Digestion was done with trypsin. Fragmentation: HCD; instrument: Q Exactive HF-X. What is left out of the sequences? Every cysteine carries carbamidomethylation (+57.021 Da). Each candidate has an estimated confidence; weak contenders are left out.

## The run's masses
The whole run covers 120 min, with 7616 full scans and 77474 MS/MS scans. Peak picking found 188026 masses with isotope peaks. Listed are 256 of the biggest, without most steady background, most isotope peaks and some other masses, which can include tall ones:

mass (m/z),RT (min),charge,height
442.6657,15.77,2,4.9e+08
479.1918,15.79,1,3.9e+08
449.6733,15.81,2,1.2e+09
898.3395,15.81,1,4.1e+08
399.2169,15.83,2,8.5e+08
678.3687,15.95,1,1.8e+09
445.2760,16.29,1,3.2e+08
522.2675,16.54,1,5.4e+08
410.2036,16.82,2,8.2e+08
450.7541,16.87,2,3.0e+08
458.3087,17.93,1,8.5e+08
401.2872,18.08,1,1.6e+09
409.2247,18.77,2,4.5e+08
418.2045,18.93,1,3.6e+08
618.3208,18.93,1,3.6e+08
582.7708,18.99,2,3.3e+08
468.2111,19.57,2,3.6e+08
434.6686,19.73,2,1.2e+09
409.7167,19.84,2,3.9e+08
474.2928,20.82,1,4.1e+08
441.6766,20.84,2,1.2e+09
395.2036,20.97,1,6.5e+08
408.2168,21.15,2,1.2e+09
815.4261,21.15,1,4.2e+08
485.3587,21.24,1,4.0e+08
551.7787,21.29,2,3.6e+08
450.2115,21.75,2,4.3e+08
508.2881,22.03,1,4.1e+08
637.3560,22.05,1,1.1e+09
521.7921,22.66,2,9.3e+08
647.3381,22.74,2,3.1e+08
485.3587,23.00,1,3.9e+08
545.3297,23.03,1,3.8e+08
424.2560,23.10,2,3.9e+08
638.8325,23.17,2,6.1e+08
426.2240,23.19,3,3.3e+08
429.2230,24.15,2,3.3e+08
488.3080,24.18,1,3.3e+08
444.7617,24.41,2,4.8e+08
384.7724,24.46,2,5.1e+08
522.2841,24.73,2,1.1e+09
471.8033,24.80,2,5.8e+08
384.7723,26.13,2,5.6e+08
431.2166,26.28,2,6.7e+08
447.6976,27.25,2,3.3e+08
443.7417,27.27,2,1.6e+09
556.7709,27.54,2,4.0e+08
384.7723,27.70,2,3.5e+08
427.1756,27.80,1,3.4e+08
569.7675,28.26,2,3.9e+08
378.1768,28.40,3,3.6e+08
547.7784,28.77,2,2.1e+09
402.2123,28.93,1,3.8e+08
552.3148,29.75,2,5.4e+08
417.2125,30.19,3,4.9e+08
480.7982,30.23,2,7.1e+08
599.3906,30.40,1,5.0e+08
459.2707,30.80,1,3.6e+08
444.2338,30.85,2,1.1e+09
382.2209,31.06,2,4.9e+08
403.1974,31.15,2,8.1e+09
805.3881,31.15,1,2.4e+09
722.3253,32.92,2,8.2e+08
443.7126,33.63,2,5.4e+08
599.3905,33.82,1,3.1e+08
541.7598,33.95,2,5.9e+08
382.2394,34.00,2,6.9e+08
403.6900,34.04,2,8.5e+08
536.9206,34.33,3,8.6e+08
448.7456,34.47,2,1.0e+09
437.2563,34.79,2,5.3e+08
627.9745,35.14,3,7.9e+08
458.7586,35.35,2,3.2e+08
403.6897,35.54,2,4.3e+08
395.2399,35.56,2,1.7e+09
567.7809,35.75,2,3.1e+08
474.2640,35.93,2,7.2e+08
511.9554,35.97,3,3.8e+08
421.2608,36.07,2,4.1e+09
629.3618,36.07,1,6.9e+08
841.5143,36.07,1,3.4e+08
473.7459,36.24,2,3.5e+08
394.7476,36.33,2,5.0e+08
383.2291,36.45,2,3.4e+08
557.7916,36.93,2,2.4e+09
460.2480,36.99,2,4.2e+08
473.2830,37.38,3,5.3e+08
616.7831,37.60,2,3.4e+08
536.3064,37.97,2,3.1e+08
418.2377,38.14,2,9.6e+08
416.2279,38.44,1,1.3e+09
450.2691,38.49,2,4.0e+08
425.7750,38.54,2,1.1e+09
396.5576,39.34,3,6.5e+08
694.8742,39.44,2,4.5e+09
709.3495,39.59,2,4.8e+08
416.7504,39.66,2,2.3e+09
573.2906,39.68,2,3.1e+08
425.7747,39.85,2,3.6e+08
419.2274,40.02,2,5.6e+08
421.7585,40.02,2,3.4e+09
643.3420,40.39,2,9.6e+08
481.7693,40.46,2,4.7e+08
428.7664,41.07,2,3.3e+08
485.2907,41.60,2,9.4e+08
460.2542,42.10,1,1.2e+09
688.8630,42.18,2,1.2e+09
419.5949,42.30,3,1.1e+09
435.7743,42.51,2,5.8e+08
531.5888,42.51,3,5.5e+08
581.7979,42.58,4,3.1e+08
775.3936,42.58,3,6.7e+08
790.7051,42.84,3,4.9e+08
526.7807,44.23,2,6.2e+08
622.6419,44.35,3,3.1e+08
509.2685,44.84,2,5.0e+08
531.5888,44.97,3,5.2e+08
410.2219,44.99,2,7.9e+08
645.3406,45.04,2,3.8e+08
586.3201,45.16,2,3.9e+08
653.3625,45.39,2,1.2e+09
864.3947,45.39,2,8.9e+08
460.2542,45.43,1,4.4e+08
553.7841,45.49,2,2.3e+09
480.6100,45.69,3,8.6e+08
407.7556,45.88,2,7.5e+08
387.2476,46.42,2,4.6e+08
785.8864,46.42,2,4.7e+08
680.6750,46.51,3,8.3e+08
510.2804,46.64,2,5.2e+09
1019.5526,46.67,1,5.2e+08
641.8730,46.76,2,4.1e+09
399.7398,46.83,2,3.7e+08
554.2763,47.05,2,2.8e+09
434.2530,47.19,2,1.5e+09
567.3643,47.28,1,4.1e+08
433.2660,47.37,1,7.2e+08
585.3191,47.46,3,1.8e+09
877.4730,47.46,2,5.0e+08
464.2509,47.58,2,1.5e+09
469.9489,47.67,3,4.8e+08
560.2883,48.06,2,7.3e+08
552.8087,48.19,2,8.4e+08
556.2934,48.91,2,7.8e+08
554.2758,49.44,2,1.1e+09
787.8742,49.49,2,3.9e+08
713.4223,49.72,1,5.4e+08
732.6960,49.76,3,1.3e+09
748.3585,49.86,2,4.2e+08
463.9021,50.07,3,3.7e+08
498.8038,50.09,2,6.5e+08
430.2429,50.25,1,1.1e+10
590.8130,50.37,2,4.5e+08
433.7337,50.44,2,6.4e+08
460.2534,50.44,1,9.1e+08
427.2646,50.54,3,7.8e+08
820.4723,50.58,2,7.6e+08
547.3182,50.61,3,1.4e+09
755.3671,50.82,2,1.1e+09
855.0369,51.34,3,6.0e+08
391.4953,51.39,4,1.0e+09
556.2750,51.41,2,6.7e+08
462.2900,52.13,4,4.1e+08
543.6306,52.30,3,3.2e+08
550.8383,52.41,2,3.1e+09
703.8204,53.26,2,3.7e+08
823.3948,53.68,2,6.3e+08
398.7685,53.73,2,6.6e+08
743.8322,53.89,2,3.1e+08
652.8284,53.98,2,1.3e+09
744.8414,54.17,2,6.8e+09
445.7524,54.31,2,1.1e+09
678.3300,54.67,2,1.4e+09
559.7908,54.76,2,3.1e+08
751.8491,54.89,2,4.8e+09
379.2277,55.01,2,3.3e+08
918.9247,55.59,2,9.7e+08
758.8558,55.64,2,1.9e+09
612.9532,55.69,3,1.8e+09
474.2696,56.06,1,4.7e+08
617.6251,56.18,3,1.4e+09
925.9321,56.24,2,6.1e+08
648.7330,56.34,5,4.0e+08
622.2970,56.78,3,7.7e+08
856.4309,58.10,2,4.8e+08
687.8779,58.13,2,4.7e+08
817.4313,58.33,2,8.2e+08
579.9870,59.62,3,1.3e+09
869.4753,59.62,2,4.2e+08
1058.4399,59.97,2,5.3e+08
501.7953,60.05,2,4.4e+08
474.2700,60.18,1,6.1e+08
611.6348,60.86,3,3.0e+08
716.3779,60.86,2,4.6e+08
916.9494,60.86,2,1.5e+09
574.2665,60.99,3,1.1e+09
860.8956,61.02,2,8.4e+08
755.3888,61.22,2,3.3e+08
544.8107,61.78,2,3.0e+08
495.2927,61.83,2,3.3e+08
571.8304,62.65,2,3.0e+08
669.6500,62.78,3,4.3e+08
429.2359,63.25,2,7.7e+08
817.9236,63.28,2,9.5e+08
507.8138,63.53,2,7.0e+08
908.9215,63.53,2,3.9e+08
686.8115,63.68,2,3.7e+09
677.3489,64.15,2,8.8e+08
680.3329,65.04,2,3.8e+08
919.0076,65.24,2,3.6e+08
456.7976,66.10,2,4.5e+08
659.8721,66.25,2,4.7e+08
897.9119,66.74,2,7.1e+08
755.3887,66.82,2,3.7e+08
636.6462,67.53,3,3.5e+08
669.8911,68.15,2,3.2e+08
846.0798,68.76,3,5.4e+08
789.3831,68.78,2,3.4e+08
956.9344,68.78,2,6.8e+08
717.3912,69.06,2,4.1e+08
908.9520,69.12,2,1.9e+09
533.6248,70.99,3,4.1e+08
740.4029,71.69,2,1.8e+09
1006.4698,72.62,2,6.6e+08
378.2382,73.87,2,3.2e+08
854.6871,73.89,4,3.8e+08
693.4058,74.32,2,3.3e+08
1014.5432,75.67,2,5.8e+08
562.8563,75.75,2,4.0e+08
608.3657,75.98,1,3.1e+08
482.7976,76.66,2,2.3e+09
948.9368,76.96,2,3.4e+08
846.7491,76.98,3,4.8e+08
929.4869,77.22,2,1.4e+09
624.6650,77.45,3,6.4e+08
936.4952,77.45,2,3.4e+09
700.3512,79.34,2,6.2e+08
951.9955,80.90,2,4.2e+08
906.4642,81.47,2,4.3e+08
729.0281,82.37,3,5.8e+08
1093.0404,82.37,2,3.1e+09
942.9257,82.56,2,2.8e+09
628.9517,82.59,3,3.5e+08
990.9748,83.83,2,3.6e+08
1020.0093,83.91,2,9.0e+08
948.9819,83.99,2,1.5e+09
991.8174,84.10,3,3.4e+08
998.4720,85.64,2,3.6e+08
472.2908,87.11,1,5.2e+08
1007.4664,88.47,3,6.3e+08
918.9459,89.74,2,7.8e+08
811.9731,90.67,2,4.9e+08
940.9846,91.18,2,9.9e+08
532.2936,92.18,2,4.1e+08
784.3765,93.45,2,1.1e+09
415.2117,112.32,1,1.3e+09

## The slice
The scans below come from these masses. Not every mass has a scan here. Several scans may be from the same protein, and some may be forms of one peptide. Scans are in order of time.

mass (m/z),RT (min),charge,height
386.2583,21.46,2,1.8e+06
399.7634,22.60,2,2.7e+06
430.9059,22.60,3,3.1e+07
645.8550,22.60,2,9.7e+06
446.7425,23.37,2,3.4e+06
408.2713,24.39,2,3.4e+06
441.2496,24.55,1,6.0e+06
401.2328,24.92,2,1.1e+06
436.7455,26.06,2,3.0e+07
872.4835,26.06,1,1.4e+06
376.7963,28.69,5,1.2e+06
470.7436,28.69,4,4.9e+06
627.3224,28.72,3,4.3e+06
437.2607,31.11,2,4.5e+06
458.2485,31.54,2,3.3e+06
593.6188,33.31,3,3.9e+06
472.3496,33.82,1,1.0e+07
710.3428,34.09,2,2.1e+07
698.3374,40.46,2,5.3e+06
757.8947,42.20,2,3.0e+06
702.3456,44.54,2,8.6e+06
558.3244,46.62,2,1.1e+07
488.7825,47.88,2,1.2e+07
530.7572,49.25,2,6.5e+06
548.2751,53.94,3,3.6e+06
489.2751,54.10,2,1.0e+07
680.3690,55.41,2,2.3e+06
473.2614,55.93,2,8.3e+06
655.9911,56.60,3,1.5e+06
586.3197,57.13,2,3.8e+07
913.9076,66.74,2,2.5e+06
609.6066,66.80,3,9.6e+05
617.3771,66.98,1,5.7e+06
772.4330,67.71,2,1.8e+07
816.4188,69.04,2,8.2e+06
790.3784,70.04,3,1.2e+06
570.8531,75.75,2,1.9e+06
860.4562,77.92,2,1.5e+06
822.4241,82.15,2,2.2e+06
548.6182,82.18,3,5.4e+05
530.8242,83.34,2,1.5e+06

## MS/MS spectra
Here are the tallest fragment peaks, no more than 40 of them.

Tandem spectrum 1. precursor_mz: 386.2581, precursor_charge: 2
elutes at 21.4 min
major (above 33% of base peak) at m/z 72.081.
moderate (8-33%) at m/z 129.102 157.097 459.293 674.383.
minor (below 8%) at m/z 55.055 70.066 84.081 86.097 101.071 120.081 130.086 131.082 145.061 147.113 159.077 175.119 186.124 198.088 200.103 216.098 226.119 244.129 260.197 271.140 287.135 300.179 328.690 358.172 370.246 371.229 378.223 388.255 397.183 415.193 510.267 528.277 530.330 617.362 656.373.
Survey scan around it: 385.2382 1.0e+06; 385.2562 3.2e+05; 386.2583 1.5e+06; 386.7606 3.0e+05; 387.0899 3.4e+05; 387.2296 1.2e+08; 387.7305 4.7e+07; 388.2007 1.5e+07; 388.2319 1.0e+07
First choice: KIAAQLK
Reliability: 80%
Also possible: ALKAQLK (confidence 10%)
The fragments do not clearly separate these candidates.
Identified fragments for the leading candidate:
- 147.113: y1
- 260.197: y2
- 388.255: y3
- 459.293: y4
- 530.330: y5
- 129.102: y1-H2O
- 130.086: y1-NH3
- 370.246: y3-H2O
- 371.229: y3-NH3
- 84.081: imm. K-NH3
- 86.097: imm. L/I
- 101.071: imm. Q

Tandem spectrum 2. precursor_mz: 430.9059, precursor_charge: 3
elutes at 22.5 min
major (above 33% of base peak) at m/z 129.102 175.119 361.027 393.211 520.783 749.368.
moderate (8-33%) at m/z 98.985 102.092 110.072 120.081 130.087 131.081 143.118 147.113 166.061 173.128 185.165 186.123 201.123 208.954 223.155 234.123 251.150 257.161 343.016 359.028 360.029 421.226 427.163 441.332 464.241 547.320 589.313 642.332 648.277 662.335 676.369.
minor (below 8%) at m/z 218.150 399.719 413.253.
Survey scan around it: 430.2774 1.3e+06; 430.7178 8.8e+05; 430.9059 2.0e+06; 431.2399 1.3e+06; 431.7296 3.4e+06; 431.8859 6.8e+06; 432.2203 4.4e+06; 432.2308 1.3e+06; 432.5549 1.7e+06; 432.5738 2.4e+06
First choice: IHIERPANNAR
Reliability: 99%
Identified fragments:
- 175.119: y1
- 642.332: y6
- 399.719: y7^2
- 464.241: y8^2
- 520.783: y9^2
- 589.313: y10^2
- 393.211: y10^3
- 251.150: b2
- 223.155: a2
- 110.072: imm. H

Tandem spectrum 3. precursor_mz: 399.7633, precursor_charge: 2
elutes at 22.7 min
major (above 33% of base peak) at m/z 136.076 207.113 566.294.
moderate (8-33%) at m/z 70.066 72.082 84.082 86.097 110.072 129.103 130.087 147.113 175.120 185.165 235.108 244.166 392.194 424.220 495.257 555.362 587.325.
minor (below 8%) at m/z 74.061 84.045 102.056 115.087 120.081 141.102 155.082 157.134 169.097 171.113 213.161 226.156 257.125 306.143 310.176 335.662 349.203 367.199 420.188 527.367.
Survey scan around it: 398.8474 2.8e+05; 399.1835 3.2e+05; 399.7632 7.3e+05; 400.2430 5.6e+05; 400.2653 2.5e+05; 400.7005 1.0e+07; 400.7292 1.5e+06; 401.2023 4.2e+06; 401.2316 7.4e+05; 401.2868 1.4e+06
First choice: TARLLPK
Reliability: 30%
Identified fragments:
- 147.113: y1
- 244.166: y2
- 555.362: b5
- 129.103: y1-H2O
- 130.087: y1-NH3
- 226.156: y2-H2O
- 155.082: b2-H2O
- 74.061: a1
- 527.367: a5
- 70.066: imm. P
- 84.082: imm. K-NH3
- 86.097: imm. L/I
Probable second peptide in the scan: AYAAGGYK, charge 2, m/z 400.70; its peaks: b2 235.108, b3 306.143, y2 310.176, y3 367.199, y4 424.220, y5 495.257, y6 566.294

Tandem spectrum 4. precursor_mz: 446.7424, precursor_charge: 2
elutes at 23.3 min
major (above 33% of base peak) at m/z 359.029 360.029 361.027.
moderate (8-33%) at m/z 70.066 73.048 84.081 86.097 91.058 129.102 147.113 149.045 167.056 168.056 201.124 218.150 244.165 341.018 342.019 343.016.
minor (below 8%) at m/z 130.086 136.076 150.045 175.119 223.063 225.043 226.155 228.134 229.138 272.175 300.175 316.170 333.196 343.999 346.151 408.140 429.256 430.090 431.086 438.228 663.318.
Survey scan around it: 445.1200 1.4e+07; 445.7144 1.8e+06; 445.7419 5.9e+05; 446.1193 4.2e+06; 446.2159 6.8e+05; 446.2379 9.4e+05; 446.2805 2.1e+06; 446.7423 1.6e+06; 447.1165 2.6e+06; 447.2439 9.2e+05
First choice: YKEDLPK
Reliability: 90%
Identified fragments:
- 147.113: y1
- 244.165: y2
- 129.102: y1-H2O
- 130.086: y1-NH3
- 226.155: y2-H2O
- 438.228: precursor-NH3^2
- 70.066: imm. P
- 84.081: imm. K-NH3
- 86.097: imm. L/I
- 136.076: imm. Y

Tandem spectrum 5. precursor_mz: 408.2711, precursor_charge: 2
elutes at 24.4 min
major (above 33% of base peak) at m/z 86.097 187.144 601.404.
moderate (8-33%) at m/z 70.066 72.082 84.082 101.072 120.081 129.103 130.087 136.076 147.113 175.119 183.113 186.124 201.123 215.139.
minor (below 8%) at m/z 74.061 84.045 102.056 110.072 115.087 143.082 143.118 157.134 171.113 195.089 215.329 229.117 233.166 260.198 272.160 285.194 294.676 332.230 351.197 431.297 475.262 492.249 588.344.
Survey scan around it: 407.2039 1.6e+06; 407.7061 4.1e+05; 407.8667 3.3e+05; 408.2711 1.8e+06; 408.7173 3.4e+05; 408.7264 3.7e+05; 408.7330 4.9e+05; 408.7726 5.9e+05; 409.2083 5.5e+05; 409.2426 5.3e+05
First choice: TIGLVGKK
Reliability: 99%
Identified fragments:
- 147.113: y1
- 332.230: y3
- 431.297: y4
- 601.404: y6
- 215.139: b2
- 272.160: b3
- 129.103: y1-H2O
- 130.087: y1-NH3
- 74.061: a1
- 187.144: a2
- 143.118: internal-IG-CO
- 171.113: internal-IG
- 186.124: internal-GK
- 285.194: internal-VGK
- 72.082: imm. V
- 84.082: imm. K-NH3
- 86.097: imm. L/I

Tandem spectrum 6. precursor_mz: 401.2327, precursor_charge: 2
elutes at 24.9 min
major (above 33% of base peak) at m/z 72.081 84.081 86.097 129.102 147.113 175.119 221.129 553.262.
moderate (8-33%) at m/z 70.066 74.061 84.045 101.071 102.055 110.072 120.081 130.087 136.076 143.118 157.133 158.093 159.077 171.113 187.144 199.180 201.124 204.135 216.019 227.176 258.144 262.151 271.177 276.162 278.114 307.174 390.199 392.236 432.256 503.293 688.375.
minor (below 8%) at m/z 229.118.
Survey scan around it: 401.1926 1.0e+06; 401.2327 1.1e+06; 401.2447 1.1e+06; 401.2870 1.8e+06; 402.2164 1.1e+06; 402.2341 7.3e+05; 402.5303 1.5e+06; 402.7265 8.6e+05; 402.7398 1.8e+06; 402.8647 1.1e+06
First choice: LGQAVASR
Reliability: 90%
Identified fragments:
- 175.119: y1
- 262.151: y2
- 432.256: y4
- 503.293: y5
- 688.375: y7
- 171.113: b2
- 158.093: y1-NH3
- 307.174: y6-H2O^2
- 143.118: a2
- 271.177: a3
- 258.144: internal-VAS
- 72.081: imm. V
- 84.045: imm. Q-NH3
- 86.097: imm. L/I
- 101.071: imm. Q

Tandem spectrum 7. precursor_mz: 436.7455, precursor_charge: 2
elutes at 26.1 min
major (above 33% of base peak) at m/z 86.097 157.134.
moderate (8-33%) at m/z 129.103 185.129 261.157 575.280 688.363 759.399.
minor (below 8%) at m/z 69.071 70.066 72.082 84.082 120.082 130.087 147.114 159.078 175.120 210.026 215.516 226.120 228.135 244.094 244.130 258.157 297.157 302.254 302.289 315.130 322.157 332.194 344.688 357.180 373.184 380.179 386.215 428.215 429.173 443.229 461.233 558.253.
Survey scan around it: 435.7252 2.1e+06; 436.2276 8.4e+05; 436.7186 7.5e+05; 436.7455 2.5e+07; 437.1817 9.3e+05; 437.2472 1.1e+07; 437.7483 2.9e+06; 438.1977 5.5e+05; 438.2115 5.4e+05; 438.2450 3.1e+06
First choice: IAINEANK
Reliability: 99%
Identified fragments:
- 147.114: y1
- 261.157: y2
- 332.194: y3
- 461.233: y4
- 575.280: y5
- 688.363: y6
- 344.688: y6^2
- 759.399: y7
- 185.129: b2
- 129.103: y1-H2O
- 130.087: y1-NH3
- 244.130: y2-NH3
- 443.229: y4-H2O
- 558.253: y5-NH3
- 157.134: a2
- 228.135: internal-IN
- 244.094: internal-NE
- 315.130: internal-NEA
- 357.180: internal-INE
- 428.215: internal-AINE
- 429.173: internal-NEAN
- 84.082: imm. K-NH3
- 86.097: imm. L/I

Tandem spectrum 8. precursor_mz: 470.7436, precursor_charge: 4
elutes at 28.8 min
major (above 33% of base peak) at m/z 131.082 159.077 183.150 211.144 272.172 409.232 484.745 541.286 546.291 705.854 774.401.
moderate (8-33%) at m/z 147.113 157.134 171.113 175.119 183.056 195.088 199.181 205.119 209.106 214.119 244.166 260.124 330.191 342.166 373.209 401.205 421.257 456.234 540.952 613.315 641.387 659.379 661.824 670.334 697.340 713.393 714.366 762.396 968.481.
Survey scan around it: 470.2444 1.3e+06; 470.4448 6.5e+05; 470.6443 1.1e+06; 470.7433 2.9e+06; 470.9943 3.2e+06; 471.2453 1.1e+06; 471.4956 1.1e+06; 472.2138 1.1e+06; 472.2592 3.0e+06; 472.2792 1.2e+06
First choice: SATPIANGSLGHDIHHPR
Reliability: 99%
Identified fragments:
- 175.119: y1
- 272.172: y2
- 409.232: y3
- 205.119: y3^2
- 546.291: y4
- 659.379: y5
- 330.191: y5^2
- 774.401: y6
- 456.234: y7^2
- 968.481: y8
- 484.745: y8^2
- 541.286: y9^2
- 613.315: y11^2
- 670.334: y12^2
- 705.854: y13^2
- 762.396: y14^2
- 540.952: y15^3
- 159.077: b2
- 260.124: b3
- 661.824: y12-NH3^2
- 697.340: y13-NH3^2
- 131.082: a2
- 171.113: internal-LG
- 183.150: internal-PI-CO
- 195.088: internal-GH
- 211.144: internal-PI

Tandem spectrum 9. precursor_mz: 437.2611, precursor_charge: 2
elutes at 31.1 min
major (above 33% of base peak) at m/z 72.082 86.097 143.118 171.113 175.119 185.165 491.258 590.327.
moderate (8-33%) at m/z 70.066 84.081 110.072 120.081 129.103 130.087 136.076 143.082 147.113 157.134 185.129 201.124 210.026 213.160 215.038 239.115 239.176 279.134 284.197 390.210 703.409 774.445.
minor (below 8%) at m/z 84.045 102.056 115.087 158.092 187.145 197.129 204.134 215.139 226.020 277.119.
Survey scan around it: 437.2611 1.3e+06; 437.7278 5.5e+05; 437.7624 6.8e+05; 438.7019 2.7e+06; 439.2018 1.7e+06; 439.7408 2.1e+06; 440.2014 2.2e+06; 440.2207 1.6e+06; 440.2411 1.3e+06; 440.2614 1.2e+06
First choice: unidentified

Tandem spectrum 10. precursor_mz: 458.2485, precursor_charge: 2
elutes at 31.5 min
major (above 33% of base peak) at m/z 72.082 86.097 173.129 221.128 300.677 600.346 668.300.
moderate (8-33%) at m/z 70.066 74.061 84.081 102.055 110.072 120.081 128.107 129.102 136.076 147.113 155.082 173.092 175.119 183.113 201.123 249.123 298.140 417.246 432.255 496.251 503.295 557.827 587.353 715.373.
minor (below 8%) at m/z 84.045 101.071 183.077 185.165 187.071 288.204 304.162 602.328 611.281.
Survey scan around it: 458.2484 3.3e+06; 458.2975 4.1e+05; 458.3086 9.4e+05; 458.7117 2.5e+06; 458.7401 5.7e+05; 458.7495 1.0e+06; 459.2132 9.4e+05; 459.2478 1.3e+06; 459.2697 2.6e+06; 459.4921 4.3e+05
First choice: VTDPASIGR
Reliability: 90%
Identified fragments:
- 175.119: y1
- 432.255: y4
- 503.295: y5
- 600.346: y6
- 300.677: y6^2
- 715.373: y7
- 201.123: b2
- 183.113: b2-H2O
- 298.140: b3-H2O
- 173.129: a2
- 70.066: imm. P
- 72.082: imm. V
- 74.061: imm. T
- 86.097: imm. L/I

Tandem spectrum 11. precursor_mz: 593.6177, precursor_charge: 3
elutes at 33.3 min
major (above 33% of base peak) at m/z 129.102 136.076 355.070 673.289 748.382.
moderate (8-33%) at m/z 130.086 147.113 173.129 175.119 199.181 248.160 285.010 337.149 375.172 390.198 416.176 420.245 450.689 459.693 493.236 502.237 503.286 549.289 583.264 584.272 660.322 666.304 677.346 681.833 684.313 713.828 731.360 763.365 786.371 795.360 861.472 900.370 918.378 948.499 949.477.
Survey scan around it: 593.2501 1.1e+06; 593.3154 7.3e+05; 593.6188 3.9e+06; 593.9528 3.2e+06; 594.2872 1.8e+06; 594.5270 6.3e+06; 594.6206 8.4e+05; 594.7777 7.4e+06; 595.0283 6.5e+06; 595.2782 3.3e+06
First choice: AGM[+15.9949]HGLTM[+15.9949]SLAQETATK
Reliability: 99%
Identified fragments:
- 147.113: y1
- 248.160: y2
- 420.245: y4
- 549.289: y5
- 677.346: y6
- 748.382: y7
- 861.472: y8
- 948.499: y9
- 583.264: b6
- 684.313: b7
- 416.176: b8^2
- 918.378: b9
- 459.693: b9^2
- 129.102: y1-H2O
- 130.086: y1-NH3
- 660.322: y6-NH3
- 731.360: y7-NH3
- 666.304: b7-H2O
- 900.370: b9-H2O
- 450.689: b9-H2O^2

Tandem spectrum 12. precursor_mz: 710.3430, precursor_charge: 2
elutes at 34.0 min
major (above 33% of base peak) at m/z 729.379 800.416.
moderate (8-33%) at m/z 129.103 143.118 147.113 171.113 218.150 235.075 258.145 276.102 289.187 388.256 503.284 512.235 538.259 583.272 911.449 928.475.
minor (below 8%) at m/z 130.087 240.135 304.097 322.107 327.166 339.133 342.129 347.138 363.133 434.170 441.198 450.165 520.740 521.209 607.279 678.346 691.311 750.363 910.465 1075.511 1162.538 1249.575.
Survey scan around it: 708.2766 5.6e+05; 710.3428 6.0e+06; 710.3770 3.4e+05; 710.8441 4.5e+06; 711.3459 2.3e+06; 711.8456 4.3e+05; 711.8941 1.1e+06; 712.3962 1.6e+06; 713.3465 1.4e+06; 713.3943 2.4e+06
First choice: GLSSM[+15.9949]QAPEDVAAK
Reliability: 99%
Identified fragments:
- 147.113: y1
- 218.150: y2
- 289.187: y3
- 388.256: y4
- 503.284: y5
- 729.379: y7
- 800.416: y8
- 928.475: y9
- 1075.511: y10
- 538.259: y10^2
- 1162.538: y11
- 1249.575: y12
- 171.113: b2
- 258.145: b3
- 691.311: b7
- 129.103: y1-H2O
- 130.087: y1-NH3
- 910.465: y9-H2O
- 911.449: y9-NH3
- 240.135: b3-H2O
- 327.166: b4-H2O
- 143.118: a2
- 678.346: precursor-CH4SO^2
- 235.075: internal-SM[+15.9949]
- 276.102: internal-M[+15.9949]Q
- 304.097: internal-SSM[+15.9949]-H2O
- 322.107: internal-SSM[+15.9949]
- 342.129: internal-PED
- 347.138: internal-M[+15.9949]QA
- 363.133: internal-SM[+15.9949]Q
- 434.170: internal-SM[+15.9949]QA
- 441.198: internal-PEDV
- 450.165: internal-SSM[+15.9949]Q
- 512.235: internal-PEDVA
- 583.272: internal-PEDVAA

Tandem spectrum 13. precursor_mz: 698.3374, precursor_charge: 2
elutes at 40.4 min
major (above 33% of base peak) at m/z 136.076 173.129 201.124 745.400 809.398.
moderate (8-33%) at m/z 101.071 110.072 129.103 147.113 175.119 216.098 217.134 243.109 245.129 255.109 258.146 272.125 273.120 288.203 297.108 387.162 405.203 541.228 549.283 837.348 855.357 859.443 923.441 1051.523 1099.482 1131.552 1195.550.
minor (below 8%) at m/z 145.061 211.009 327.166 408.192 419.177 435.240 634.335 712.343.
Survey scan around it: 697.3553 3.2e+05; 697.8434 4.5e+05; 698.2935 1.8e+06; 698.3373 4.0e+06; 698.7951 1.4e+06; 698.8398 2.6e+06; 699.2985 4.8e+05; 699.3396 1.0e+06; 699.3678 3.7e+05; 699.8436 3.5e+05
First choice: SIGSQNPYNM[+15.9949]IR
Reliability: 99%
Identified fragments:
- 175.119: y1
- 288.203: y2
- 435.240: y3
- 549.283: y4
- 712.343: y5
- 809.398: y6
- 405.203: y6^2
- 923.441: y7
- 1195.550: y10
- 201.124: b2
- 258.146: b3
- 745.400: y6-CH4SO
- 859.443: y7-CH4SO
- 1131.552: y10-CH4SO
- 327.166: b4-H2O
- 173.129: a2
- 145.061: internal-GS
- 216.098: internal-SQ
- 243.109: internal-QN
- 255.109: internal-GSQ-H2O
- 273.120: internal-GSQ
- 387.162: internal-GSQN
- 101.071: imm. Q
- 136.076: imm. Y

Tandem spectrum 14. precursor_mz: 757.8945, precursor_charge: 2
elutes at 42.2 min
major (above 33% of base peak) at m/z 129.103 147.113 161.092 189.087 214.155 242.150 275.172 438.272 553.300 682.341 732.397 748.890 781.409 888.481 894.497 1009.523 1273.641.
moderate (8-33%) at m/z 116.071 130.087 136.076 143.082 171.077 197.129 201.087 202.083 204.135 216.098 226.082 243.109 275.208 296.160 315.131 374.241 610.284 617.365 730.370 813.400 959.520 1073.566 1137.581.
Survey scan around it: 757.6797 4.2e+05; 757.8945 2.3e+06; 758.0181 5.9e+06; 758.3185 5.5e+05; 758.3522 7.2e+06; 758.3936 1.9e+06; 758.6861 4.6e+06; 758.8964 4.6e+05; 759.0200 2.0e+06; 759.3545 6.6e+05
First choice: QIAENAGVDGSVVAGK
Reliability: 99%
Identified fragments:
- 147.113: y1
- 204.135: y2
- 275.172: y3
- 374.241: y4
- 617.365: y7
- 732.397: y8
- 888.481: y10
- 959.520: y11
- 1073.566: y12
- 1273.641: y14
- 242.150: b2
- 129.103: y1-H2O
- 130.087: y1-NH3
- 296.160: b3-NH3
- 610.284: b6-NH3
- 214.155: a2
- 748.890: precursor-H2O^2
- 201.087: internal-AE
- 243.109: internal-NAG
- 315.131: internal-AEN
Probable second peptide in the scan: TSQNSELNNM[+15.9949]QDLVEDYKK, charge 3, m/z 758.02; its peaks: b2 189.087, y2 275.208, y3 438.272, y4 553.300, y5 682.341, y6 781.409, y7 894.497, y8 1009.523, y9 1137.581

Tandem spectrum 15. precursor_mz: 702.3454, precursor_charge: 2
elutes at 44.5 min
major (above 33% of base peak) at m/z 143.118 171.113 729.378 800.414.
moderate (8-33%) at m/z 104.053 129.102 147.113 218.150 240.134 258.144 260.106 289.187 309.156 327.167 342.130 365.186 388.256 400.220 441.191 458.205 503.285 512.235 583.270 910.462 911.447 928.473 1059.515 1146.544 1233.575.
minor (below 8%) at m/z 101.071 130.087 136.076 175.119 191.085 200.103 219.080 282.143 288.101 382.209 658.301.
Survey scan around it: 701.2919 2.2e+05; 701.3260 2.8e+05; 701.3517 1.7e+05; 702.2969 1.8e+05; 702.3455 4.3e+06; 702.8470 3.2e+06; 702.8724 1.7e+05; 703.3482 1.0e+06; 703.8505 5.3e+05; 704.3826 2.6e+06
Relative to scan 12, this peptide measures about 16.00 Da lighter. The peaks in common include scan 12's y1, y2, y3, y4, y5, y7, y8 and y9. Shifted by that mass: scan 12's y10 to 1059.515, y11 to 1146.544, y12 to 1233.575.
First choice: GLSSMQAPEDVAAK
Reliability: 99%
Identified fragments:
- 147.113: y1
- 218.150: y2
- 289.187: y3
- 388.256: y4
- 503.285: y5
- 729.378: y7
- 800.414: y8
- 928.473: y9
- 1059.515: y10
- 1146.544: y11
- 1233.575: y12
- 171.113: b2
- 258.144: b3
- 129.102: y1-H2O
- 130.087: y1-NH3
- 910.462: y9-H2O
- 911.447: y9-NH3
- 240.134: b3-H2O
- 327.167: b4-H2O
- 458.205: b5-H2O
- 143.118: a2
- 191.085: internal-SM-CO
- 200.103: internal-QA
- 219.080: internal-SM
- 260.106: internal-MQ
- 342.130: internal-PED
- 512.235: internal-PEDVA
- 583.270: internal-PEDVAA
- 101.071: imm. Q
- 104.053: imm. M

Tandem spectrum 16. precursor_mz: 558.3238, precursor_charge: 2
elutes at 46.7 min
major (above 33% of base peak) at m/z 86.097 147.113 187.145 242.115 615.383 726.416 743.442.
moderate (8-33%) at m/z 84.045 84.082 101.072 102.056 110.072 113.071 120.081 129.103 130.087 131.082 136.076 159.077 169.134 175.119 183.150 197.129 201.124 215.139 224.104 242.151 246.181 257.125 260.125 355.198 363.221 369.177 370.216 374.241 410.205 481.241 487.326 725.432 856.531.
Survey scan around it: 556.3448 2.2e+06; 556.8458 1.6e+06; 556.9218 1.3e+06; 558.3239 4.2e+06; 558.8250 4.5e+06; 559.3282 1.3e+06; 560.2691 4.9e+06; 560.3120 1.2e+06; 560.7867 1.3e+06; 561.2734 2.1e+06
First choice: TGTIVVGQNVK
Reliability: 99%
Identified fragments:
- 147.113: y1
- 246.181: y2
- 743.442: y7
- 856.531: y8
- 159.077: b2
- 260.125: b3
- 129.103: y1-H2O
- 130.087: y1-NH3
- 726.416: y7-NH3
- 242.115: b3-H2O
- 355.198: b4-H2O
- 131.082: a2
- 187.145: internal-TI-CO
- 197.129: internal-TI-H2O
- 215.139: internal-TI
- 84.045: imm. Q-NH3
- 84.082: imm. K-NH3
- 86.097: imm. L/I
- 101.072: imm. Q

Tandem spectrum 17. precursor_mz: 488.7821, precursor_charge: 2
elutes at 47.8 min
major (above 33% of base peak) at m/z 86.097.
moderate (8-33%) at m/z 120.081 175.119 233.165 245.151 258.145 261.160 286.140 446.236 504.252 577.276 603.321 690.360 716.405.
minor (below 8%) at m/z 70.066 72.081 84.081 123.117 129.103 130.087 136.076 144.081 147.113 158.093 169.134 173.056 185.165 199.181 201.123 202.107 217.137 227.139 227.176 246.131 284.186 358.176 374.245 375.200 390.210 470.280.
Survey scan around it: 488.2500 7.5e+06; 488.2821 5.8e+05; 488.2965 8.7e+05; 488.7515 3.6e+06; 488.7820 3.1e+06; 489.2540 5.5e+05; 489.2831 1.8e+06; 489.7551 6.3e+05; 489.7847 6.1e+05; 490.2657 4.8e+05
First choice: FLIVNGASR
Reliability: 99%
Identified fragments:
- 175.119: y1
- 390.210: y4
- 504.252: y5
- 603.321: y6
- 716.405: y7
- 261.160: b2
- 374.245: b3
- 158.093: y1-NH3
- 233.165: a2
- 199.181: internal-LI-CO
- 227.176: internal-LI
- 72.081: imm. V
- 86.097: imm. L/I
- 120.081: imm. F

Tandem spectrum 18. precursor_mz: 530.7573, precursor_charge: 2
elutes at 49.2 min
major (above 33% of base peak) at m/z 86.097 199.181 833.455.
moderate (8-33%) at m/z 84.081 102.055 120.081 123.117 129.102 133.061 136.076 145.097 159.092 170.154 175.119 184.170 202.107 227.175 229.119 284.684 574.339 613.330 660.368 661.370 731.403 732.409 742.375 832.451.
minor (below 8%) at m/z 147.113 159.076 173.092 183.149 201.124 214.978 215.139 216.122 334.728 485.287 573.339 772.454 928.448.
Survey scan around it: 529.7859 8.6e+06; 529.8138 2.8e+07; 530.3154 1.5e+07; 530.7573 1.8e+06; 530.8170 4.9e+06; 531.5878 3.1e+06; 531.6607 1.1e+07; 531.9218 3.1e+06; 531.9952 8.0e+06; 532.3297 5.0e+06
First choice: RVELDEWN
Reliability: 90%
Identified fragments:
- 133.061: y1
- 613.330: b5
- 742.375: b6
- 928.448: b7
- 86.097: imm. L/I
- 102.055: imm. E
- 159.092: imm. W

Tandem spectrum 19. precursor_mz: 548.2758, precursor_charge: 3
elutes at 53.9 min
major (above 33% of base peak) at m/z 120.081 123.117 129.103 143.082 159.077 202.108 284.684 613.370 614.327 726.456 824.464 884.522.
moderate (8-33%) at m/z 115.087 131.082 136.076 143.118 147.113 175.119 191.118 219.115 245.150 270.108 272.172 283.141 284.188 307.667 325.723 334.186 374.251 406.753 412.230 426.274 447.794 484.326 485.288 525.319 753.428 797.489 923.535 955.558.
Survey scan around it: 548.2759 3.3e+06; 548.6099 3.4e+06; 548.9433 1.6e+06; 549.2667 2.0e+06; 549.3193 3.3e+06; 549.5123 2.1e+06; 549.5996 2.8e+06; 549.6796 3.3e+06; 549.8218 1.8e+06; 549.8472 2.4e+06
First choice: ASEEGVM[+15.9949]VADIIAGHK
Reliability: 90%
Identified fragments:
- 147.113: y1
- 412.230: y4
- 525.319: y5
- 753.428: y7
- 824.464: y8
- 923.535: y9
- 159.077: b2
- 129.103: y1-H2O
- 270.108: b3-H2O
- 131.082: a2

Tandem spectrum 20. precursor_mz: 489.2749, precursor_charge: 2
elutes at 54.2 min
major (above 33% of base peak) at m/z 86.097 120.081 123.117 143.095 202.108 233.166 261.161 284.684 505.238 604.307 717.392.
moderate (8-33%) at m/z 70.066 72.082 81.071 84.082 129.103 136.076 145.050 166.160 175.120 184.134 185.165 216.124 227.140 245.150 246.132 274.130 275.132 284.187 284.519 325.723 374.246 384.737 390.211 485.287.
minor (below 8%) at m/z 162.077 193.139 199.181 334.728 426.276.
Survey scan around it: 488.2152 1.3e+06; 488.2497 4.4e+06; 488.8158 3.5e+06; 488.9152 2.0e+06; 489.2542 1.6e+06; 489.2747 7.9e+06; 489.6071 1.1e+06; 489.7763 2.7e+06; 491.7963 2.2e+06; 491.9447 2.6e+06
Compared with scan 17, the neutral mass is about 0.99 Da heavier. The peaks in common include that scan's b2, b3, y1 and y4. Moved by the same mass: scan 17's y5 to 505.238, y6 to 604.307, y7 to 717.392.
First choice: FLIVN[+0.9840]GASR
Reliability: 99%
Identified fragments:
- 175.120: y1
- 390.211: y4
- 505.238: y5
- 604.307: y6
- 717.392: y7
- 261.161: b2
- 374.246: b3
- 233.166: a2
- 72.082: imm. V
- 86.097: imm. L/I
- 120.081: imm. F

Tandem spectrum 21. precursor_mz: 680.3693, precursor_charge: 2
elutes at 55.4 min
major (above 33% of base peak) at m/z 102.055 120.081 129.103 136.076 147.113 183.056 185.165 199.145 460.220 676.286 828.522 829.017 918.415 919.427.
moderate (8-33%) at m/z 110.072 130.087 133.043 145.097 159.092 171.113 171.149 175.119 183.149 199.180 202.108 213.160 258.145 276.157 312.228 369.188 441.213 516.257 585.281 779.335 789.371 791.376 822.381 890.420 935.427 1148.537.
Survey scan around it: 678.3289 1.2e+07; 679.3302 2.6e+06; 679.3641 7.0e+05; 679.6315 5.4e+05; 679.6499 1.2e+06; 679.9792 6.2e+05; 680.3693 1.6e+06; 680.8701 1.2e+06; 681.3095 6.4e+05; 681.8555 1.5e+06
First choice: RIGEIIAEAMEK
Reliability: 60%
Identified fragments:
- 147.113: y1
- 276.157: y2
- 129.103: y1-H2O
- 130.087: y1-NH3
- 258.145: y2-H2O
- 460.220: y4-H2O
- 102.055: imm. E

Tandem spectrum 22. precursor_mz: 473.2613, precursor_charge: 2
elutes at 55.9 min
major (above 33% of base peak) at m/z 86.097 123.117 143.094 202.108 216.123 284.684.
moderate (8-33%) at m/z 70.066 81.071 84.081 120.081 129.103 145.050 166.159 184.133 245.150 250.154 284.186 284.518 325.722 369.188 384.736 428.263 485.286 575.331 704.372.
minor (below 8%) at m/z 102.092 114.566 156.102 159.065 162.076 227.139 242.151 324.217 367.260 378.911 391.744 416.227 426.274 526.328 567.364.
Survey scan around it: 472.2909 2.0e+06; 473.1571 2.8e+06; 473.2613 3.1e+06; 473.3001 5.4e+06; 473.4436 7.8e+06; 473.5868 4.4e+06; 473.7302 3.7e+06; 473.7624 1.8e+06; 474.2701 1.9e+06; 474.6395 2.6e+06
First choice: LGAEWLTR
Reliability: 90%
Identified fragments:
- 575.331: y4
- 704.372: y5
- 242.151: b3
- 86.097: imm. L/I

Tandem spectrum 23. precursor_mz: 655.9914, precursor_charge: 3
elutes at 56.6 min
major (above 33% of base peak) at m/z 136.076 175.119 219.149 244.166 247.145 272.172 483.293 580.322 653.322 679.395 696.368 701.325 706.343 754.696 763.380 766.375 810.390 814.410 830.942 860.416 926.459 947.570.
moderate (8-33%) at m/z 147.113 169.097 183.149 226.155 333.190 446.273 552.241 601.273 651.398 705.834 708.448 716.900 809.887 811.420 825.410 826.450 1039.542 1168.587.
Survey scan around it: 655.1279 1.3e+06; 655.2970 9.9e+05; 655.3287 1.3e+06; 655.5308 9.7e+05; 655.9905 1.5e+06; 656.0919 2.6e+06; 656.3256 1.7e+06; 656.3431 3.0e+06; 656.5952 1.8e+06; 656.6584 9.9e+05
First choice: VFTSPEHELTESYITGR
Reliability: 99%
Identified fragments:
- 175.119: y1
- 333.190: y3
- 446.273: y4
- 696.368: y6
- 825.410: y7
- 926.459: y8
- 1039.542: y9
- 1168.587: y10
- 653.322: y11^2
- 766.375: y13^2
- 809.887: y14^2
- 860.416: y15^2
- 247.145: b2
- 219.149: a2
- 136.076: imm. Y
- 810.390: y14^2+i

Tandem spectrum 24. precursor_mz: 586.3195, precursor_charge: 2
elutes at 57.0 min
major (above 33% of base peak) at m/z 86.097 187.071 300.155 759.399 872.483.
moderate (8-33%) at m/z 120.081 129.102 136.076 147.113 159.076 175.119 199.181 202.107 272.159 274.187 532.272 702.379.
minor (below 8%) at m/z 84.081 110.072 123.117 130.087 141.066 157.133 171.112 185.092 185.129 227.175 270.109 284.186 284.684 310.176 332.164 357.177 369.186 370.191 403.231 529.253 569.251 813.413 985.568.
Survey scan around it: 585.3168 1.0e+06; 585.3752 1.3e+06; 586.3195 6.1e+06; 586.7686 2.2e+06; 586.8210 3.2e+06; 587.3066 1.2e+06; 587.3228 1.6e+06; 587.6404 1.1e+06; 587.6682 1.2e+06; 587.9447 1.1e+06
First choice: GEILGGIEEVR
Reliability: 99%
Identified fragments:
- 175.119: y1
- 274.187: y2
- 403.231: y3
- 532.272: y4
- 702.379: y6
- 759.399: y7
- 872.483: y8
- 985.568: y9
- 187.071: b2
- 300.155: b3
- 159.076: a2
- 272.159: a3
- 171.112: internal-LG
- 199.181: internal-IL-CO
- 227.175: internal-IL
- 357.177: internal-GGIE
- 86.097: imm. L/I

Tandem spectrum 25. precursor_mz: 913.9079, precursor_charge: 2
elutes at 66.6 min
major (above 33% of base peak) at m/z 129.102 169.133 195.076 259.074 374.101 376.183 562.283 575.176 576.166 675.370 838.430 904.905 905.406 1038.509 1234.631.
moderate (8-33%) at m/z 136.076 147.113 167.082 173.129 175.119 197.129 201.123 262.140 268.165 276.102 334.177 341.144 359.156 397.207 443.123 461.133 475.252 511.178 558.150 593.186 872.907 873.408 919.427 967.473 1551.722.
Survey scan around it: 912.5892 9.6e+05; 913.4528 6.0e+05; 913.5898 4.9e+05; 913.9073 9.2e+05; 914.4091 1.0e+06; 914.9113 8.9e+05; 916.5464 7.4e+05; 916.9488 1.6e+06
First choice: QM[+15.9949]DSDPVAEYLSVNDK
Reliability: 99%
Identified fragments:
- 147.113: y1
- 262.140: y2
- 376.183: y3
- 475.252: y4
- 562.283: y5
- 675.370: y6
- 838.430: y7
- 967.473: y8
- 1038.509: y9
- 1234.631: y11
- 1551.722: y14
- 276.102: b2
- 593.186: b5
- 129.102: y1-H2O
- 359.156: y3-NH3
- 259.074: b2-NH3
- 374.101: b3-NH3
- 461.133: b4-NH3
- 575.176: b5-H2O
- 576.166: b5-NH3
- 904.905: precursor-H2O^2
- 169.133: internal-PV-CO
- 173.129: internal-LS-CO
- 197.129: internal-PV
- 201.123: internal-LS
- 268.165: internal-PVA
- 397.207: internal-PVAE
- 136.076: imm. Y
- 905.406: precursor-H2O^2+i

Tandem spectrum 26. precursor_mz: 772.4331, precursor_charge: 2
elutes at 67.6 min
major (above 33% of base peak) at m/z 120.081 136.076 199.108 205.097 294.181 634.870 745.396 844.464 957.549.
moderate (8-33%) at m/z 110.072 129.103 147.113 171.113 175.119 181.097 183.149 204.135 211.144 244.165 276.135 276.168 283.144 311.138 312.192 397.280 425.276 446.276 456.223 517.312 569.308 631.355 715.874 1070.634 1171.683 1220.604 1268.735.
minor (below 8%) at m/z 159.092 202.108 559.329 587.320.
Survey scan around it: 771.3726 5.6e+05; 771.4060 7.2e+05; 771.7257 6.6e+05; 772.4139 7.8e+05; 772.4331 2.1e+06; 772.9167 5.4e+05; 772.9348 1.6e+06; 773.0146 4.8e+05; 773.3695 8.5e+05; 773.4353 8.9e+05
First choice: FGAPTILVNNAGITR
Reliability: 99%
Identified fragments:
- 175.119: y1
- 276.168: y2
- 446.276: y4
- 517.312: y5
- 631.355: y6
- 745.396: y7
- 844.464: y8
- 957.549: y9
- 1070.634: y10
- 1171.683: y11
- 1268.735: y12
- 634.870: y12^2
- 205.097: b2
- 276.135: b3
- 587.320: b6
- 456.223: b5-H2O
- 569.308: b6-H2O
- 559.329: a6
- 171.113: internal-GI
- 181.097: internal-PT-H2O
- 199.108: internal-PT
- 294.181: internal-PTI-H2O
- 312.192: internal-PTI
- 425.276: internal-PTIL
- 120.081: imm. F

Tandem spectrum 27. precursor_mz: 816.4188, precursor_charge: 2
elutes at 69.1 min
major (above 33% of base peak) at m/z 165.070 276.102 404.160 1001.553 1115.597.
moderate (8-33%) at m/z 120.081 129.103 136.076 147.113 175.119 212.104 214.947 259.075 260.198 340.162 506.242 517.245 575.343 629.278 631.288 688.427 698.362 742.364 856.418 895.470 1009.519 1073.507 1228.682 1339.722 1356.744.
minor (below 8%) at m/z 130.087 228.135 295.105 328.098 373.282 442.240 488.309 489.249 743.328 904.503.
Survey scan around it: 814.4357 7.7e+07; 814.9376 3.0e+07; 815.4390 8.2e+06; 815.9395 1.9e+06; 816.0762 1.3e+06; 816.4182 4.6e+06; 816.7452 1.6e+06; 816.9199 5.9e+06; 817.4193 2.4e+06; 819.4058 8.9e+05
First choice: M[+15.9949]QQLNPSEISDIIK
Reliability: 99%
Identified fragments:
- 147.113: y1
- 260.198: y2
- 373.282: y3
- 488.309: y4
- 575.343: y5
- 688.427: y6
- 904.503: y8
- 1001.553: y9
- 1115.597: y10
- 1228.682: y11
- 1356.744: y12
- 276.102: b2
- 404.160: b3
- 517.245: b4
- 631.288: b5
- 129.103: y1-H2O
- 130.087: y1-NH3
- 1339.722: y12-NH3
- 212.104: b2-CH4SO
- 259.075: b2-NH3
- 340.162: b3-CH4SO
- 489.249: a4
- 228.135: internal-LN
- 629.278: internal-PSEISD

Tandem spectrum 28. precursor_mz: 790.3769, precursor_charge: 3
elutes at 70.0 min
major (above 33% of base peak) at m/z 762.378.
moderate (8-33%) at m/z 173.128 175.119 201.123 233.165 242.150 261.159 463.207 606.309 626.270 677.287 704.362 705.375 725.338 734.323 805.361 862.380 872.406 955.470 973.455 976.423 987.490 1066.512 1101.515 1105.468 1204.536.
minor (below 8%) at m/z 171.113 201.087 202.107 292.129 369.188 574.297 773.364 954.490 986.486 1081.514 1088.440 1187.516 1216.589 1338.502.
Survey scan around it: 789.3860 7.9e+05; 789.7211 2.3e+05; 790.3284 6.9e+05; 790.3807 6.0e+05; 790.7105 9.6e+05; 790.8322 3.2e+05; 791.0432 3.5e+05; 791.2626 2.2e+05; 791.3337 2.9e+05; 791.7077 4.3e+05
First choice: FIESQVYQAVVENGACEQAAR
Reliability: 99%
Identified fragments:
- 175.119: y1
- 574.297: y5
- 734.323: y6
- 805.361: y7
- 862.380: y8
- 976.423: y9
- 1105.468: y10
- 1204.536: y11
- 261.159: b2
- 704.362: b6
- 1066.512: b9
- 1088.440: y10-NH3
- 1187.516: y11-NH3
- 233.165: a2

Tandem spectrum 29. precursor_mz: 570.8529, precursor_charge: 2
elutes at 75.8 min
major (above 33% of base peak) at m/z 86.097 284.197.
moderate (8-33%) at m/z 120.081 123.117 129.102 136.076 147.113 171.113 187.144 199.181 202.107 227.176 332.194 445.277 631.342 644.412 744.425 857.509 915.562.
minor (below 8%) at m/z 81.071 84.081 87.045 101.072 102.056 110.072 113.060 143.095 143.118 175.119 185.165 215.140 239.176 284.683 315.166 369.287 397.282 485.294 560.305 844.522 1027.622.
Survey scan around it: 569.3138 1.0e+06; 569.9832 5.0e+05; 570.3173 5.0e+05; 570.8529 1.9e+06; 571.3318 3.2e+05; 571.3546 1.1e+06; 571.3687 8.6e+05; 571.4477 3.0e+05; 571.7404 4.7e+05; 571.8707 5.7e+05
First choice: LGLLLADIGQK
Reliability: 99%
Identified fragments:
- 147.113: y1
- 332.194: y3
- 445.277: y4
- 560.305: y5
- 631.342: y6
- 744.425: y7
- 857.509: y8
- 1027.622: y10
- 171.113: b2
- 284.197: b3
- 397.282: b4
- 129.102: y1-H2O
- 315.166: y3-NH3
- 143.118: a2
- 369.287: a4
- 199.181: internal-LL-CO
- 227.176: internal-LL
- 84.081: imm. K-NH3
- 86.097: imm. L/I
- 101.072: imm. Q

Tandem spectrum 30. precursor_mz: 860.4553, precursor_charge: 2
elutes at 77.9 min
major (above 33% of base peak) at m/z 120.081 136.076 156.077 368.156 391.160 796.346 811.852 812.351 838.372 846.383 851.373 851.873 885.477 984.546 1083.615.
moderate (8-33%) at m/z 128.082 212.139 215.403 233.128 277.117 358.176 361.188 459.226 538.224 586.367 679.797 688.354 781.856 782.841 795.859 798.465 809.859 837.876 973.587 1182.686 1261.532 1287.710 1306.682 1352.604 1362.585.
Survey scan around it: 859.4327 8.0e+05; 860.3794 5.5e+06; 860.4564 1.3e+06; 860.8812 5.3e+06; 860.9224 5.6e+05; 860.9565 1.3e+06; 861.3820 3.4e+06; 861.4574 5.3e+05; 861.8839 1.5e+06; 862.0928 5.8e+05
First choice: FENFVVVSPDVGGVVR
Reliability: 90%
Identified fragments:
- 586.367: y6
- 885.477: y9
- 984.546: y10
- 1083.615: y11
- 1182.686: y12
- 277.117: b2
- 391.160: b3
- 538.224: b4
- 361.188: internal-NFV
- 120.081: imm. F

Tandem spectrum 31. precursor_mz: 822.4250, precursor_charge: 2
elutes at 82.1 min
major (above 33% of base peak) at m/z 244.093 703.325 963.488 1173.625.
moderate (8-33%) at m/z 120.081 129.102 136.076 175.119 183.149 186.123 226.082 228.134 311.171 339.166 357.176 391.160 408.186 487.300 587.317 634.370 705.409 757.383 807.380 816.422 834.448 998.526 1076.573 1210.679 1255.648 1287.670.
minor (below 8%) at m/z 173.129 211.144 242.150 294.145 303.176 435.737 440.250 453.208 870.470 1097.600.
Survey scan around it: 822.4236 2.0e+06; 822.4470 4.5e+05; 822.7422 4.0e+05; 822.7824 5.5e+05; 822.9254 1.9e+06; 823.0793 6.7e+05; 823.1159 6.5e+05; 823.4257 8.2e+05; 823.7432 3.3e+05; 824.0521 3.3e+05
First choice: ENLNPIEEAFALQR
Reliability: 99%
Identified fragments:
- 175.119: y1
- 303.176: y2
- 487.300: y4
- 634.370: y5
- 705.409: y6
- 834.448: y7
- 963.488: y8
- 1076.573: y9
- 1173.625: y10
- 587.317: y10^2
- 1287.670: y11
- 244.093: b2
- 357.176: b3
- 226.082: b2-H2O
- 339.166: b3-H2O
- 453.208: b4-H2O
- 183.149: internal-PI-CO
- 211.144: internal-PI
- 228.134: internal-NL
- 242.150: internal-LQ
- 120.081: imm. F

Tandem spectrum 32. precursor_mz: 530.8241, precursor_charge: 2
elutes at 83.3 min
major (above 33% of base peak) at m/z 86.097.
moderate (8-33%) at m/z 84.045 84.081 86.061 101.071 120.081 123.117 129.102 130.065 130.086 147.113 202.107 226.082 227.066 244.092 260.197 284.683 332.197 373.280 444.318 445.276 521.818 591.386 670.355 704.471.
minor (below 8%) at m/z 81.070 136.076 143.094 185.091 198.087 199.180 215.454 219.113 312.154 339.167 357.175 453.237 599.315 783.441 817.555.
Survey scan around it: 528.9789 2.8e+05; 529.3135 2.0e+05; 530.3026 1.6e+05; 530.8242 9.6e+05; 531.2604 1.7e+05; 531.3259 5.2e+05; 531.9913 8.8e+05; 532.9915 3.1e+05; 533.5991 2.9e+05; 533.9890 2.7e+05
First choice: QDIIFAILK
Reliability: 70%
Also possible: QDIIFALLK (confidence 30%)
Leucine and isoleucine cannot be told apart here.
Identified fragments for the leading candidate:
- 147.113: y1
- 260.197: y2
- 373.280: y3
- 444.318: y4
- 591.386: y5
- 704.471: y6
- 817.555: y7
- 244.092: b2
- 357.175: b3
- 129.102: y1-H2O
- 130.086: y1-NH3
- 226.082: b2-H2O
- 227.066: b2-NH3
- 339.167: b3-H2O
- 453.237: b4-NH3
- 599.315: b5-H2O
- 670.355: b6-H2O
- 783.441: b7-H2O
- 101.071: a1
- 521.818: precursor-H2O^2
- 219.113: internal-FA
- 332.197: internal-IFA
- 84.045: imm. Q-NH3
- 84.081: imm. K-NH3
- 86.097: imm. L/I
- 120.081: imm. F

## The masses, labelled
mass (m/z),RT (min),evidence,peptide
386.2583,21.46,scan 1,KIAAQLK (uncertain)
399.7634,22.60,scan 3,TARLLPK (only a guess)
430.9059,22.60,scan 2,IHIERPANNAR
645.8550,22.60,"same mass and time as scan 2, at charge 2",IHIERPANNAR
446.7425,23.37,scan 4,YKEDLPK
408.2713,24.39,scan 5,TIGLVGKK
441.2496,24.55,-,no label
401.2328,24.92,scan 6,LGQAVASR
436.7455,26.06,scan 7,IAINEANK
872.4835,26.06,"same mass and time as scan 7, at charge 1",IAINEANK
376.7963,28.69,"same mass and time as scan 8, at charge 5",SATPIANGSLGHDIHHPR
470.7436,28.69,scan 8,SATPIANGSLGHDIHHPR
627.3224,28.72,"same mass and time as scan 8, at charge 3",SATPIANGSLGHDIHHPR
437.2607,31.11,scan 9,no label
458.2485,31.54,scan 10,VTDPASIGR
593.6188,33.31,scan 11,AGM[+15.9949]HGLTM[+15.9949]SLAQETATK
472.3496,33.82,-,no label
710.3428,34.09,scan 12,GLSSM[+15.9949]QAPEDVAAK
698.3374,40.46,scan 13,SIGSQNPYNM[+15.9949]IR
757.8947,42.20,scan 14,QIAENAGVDGSVVAGK
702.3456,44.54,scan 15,GLSSMQAPEDVAAK
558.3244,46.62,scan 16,TGTIVVGQNVK
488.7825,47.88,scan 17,FLIVNGASR
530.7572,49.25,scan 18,RVELDEWN
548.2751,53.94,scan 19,ASEEGVM[+15.9949]VADIIAGHK
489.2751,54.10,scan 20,FLIVN[+0.9840]GASR
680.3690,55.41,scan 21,RIGEIIAEAMEK (uncertain)
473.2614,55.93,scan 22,LGAEWLTR
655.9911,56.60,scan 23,VFTSPEHELTESYITGR
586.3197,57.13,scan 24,GEILGGIEEVR
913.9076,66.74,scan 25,QM[+15.9949]DSDPVAEYLSVNDK
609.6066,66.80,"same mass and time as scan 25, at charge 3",QM[+15.9949]DSDPVAEYLSVNDK
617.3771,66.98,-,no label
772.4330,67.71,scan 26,FGAPTILVNNAGITR
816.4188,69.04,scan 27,M[+15.9949]QQLNPSEISDIIK
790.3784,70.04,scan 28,FIESQVYQAVVENGACEQAAR
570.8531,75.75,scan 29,LGLLLADIGQK
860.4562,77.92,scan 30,FENFVVVSPDVGGVVR
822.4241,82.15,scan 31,ENLNPIEEAFALQR
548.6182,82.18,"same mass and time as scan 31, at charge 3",ENLNPIEEAFALQR
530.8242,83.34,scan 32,QDIIFAILK (I or L uncertain)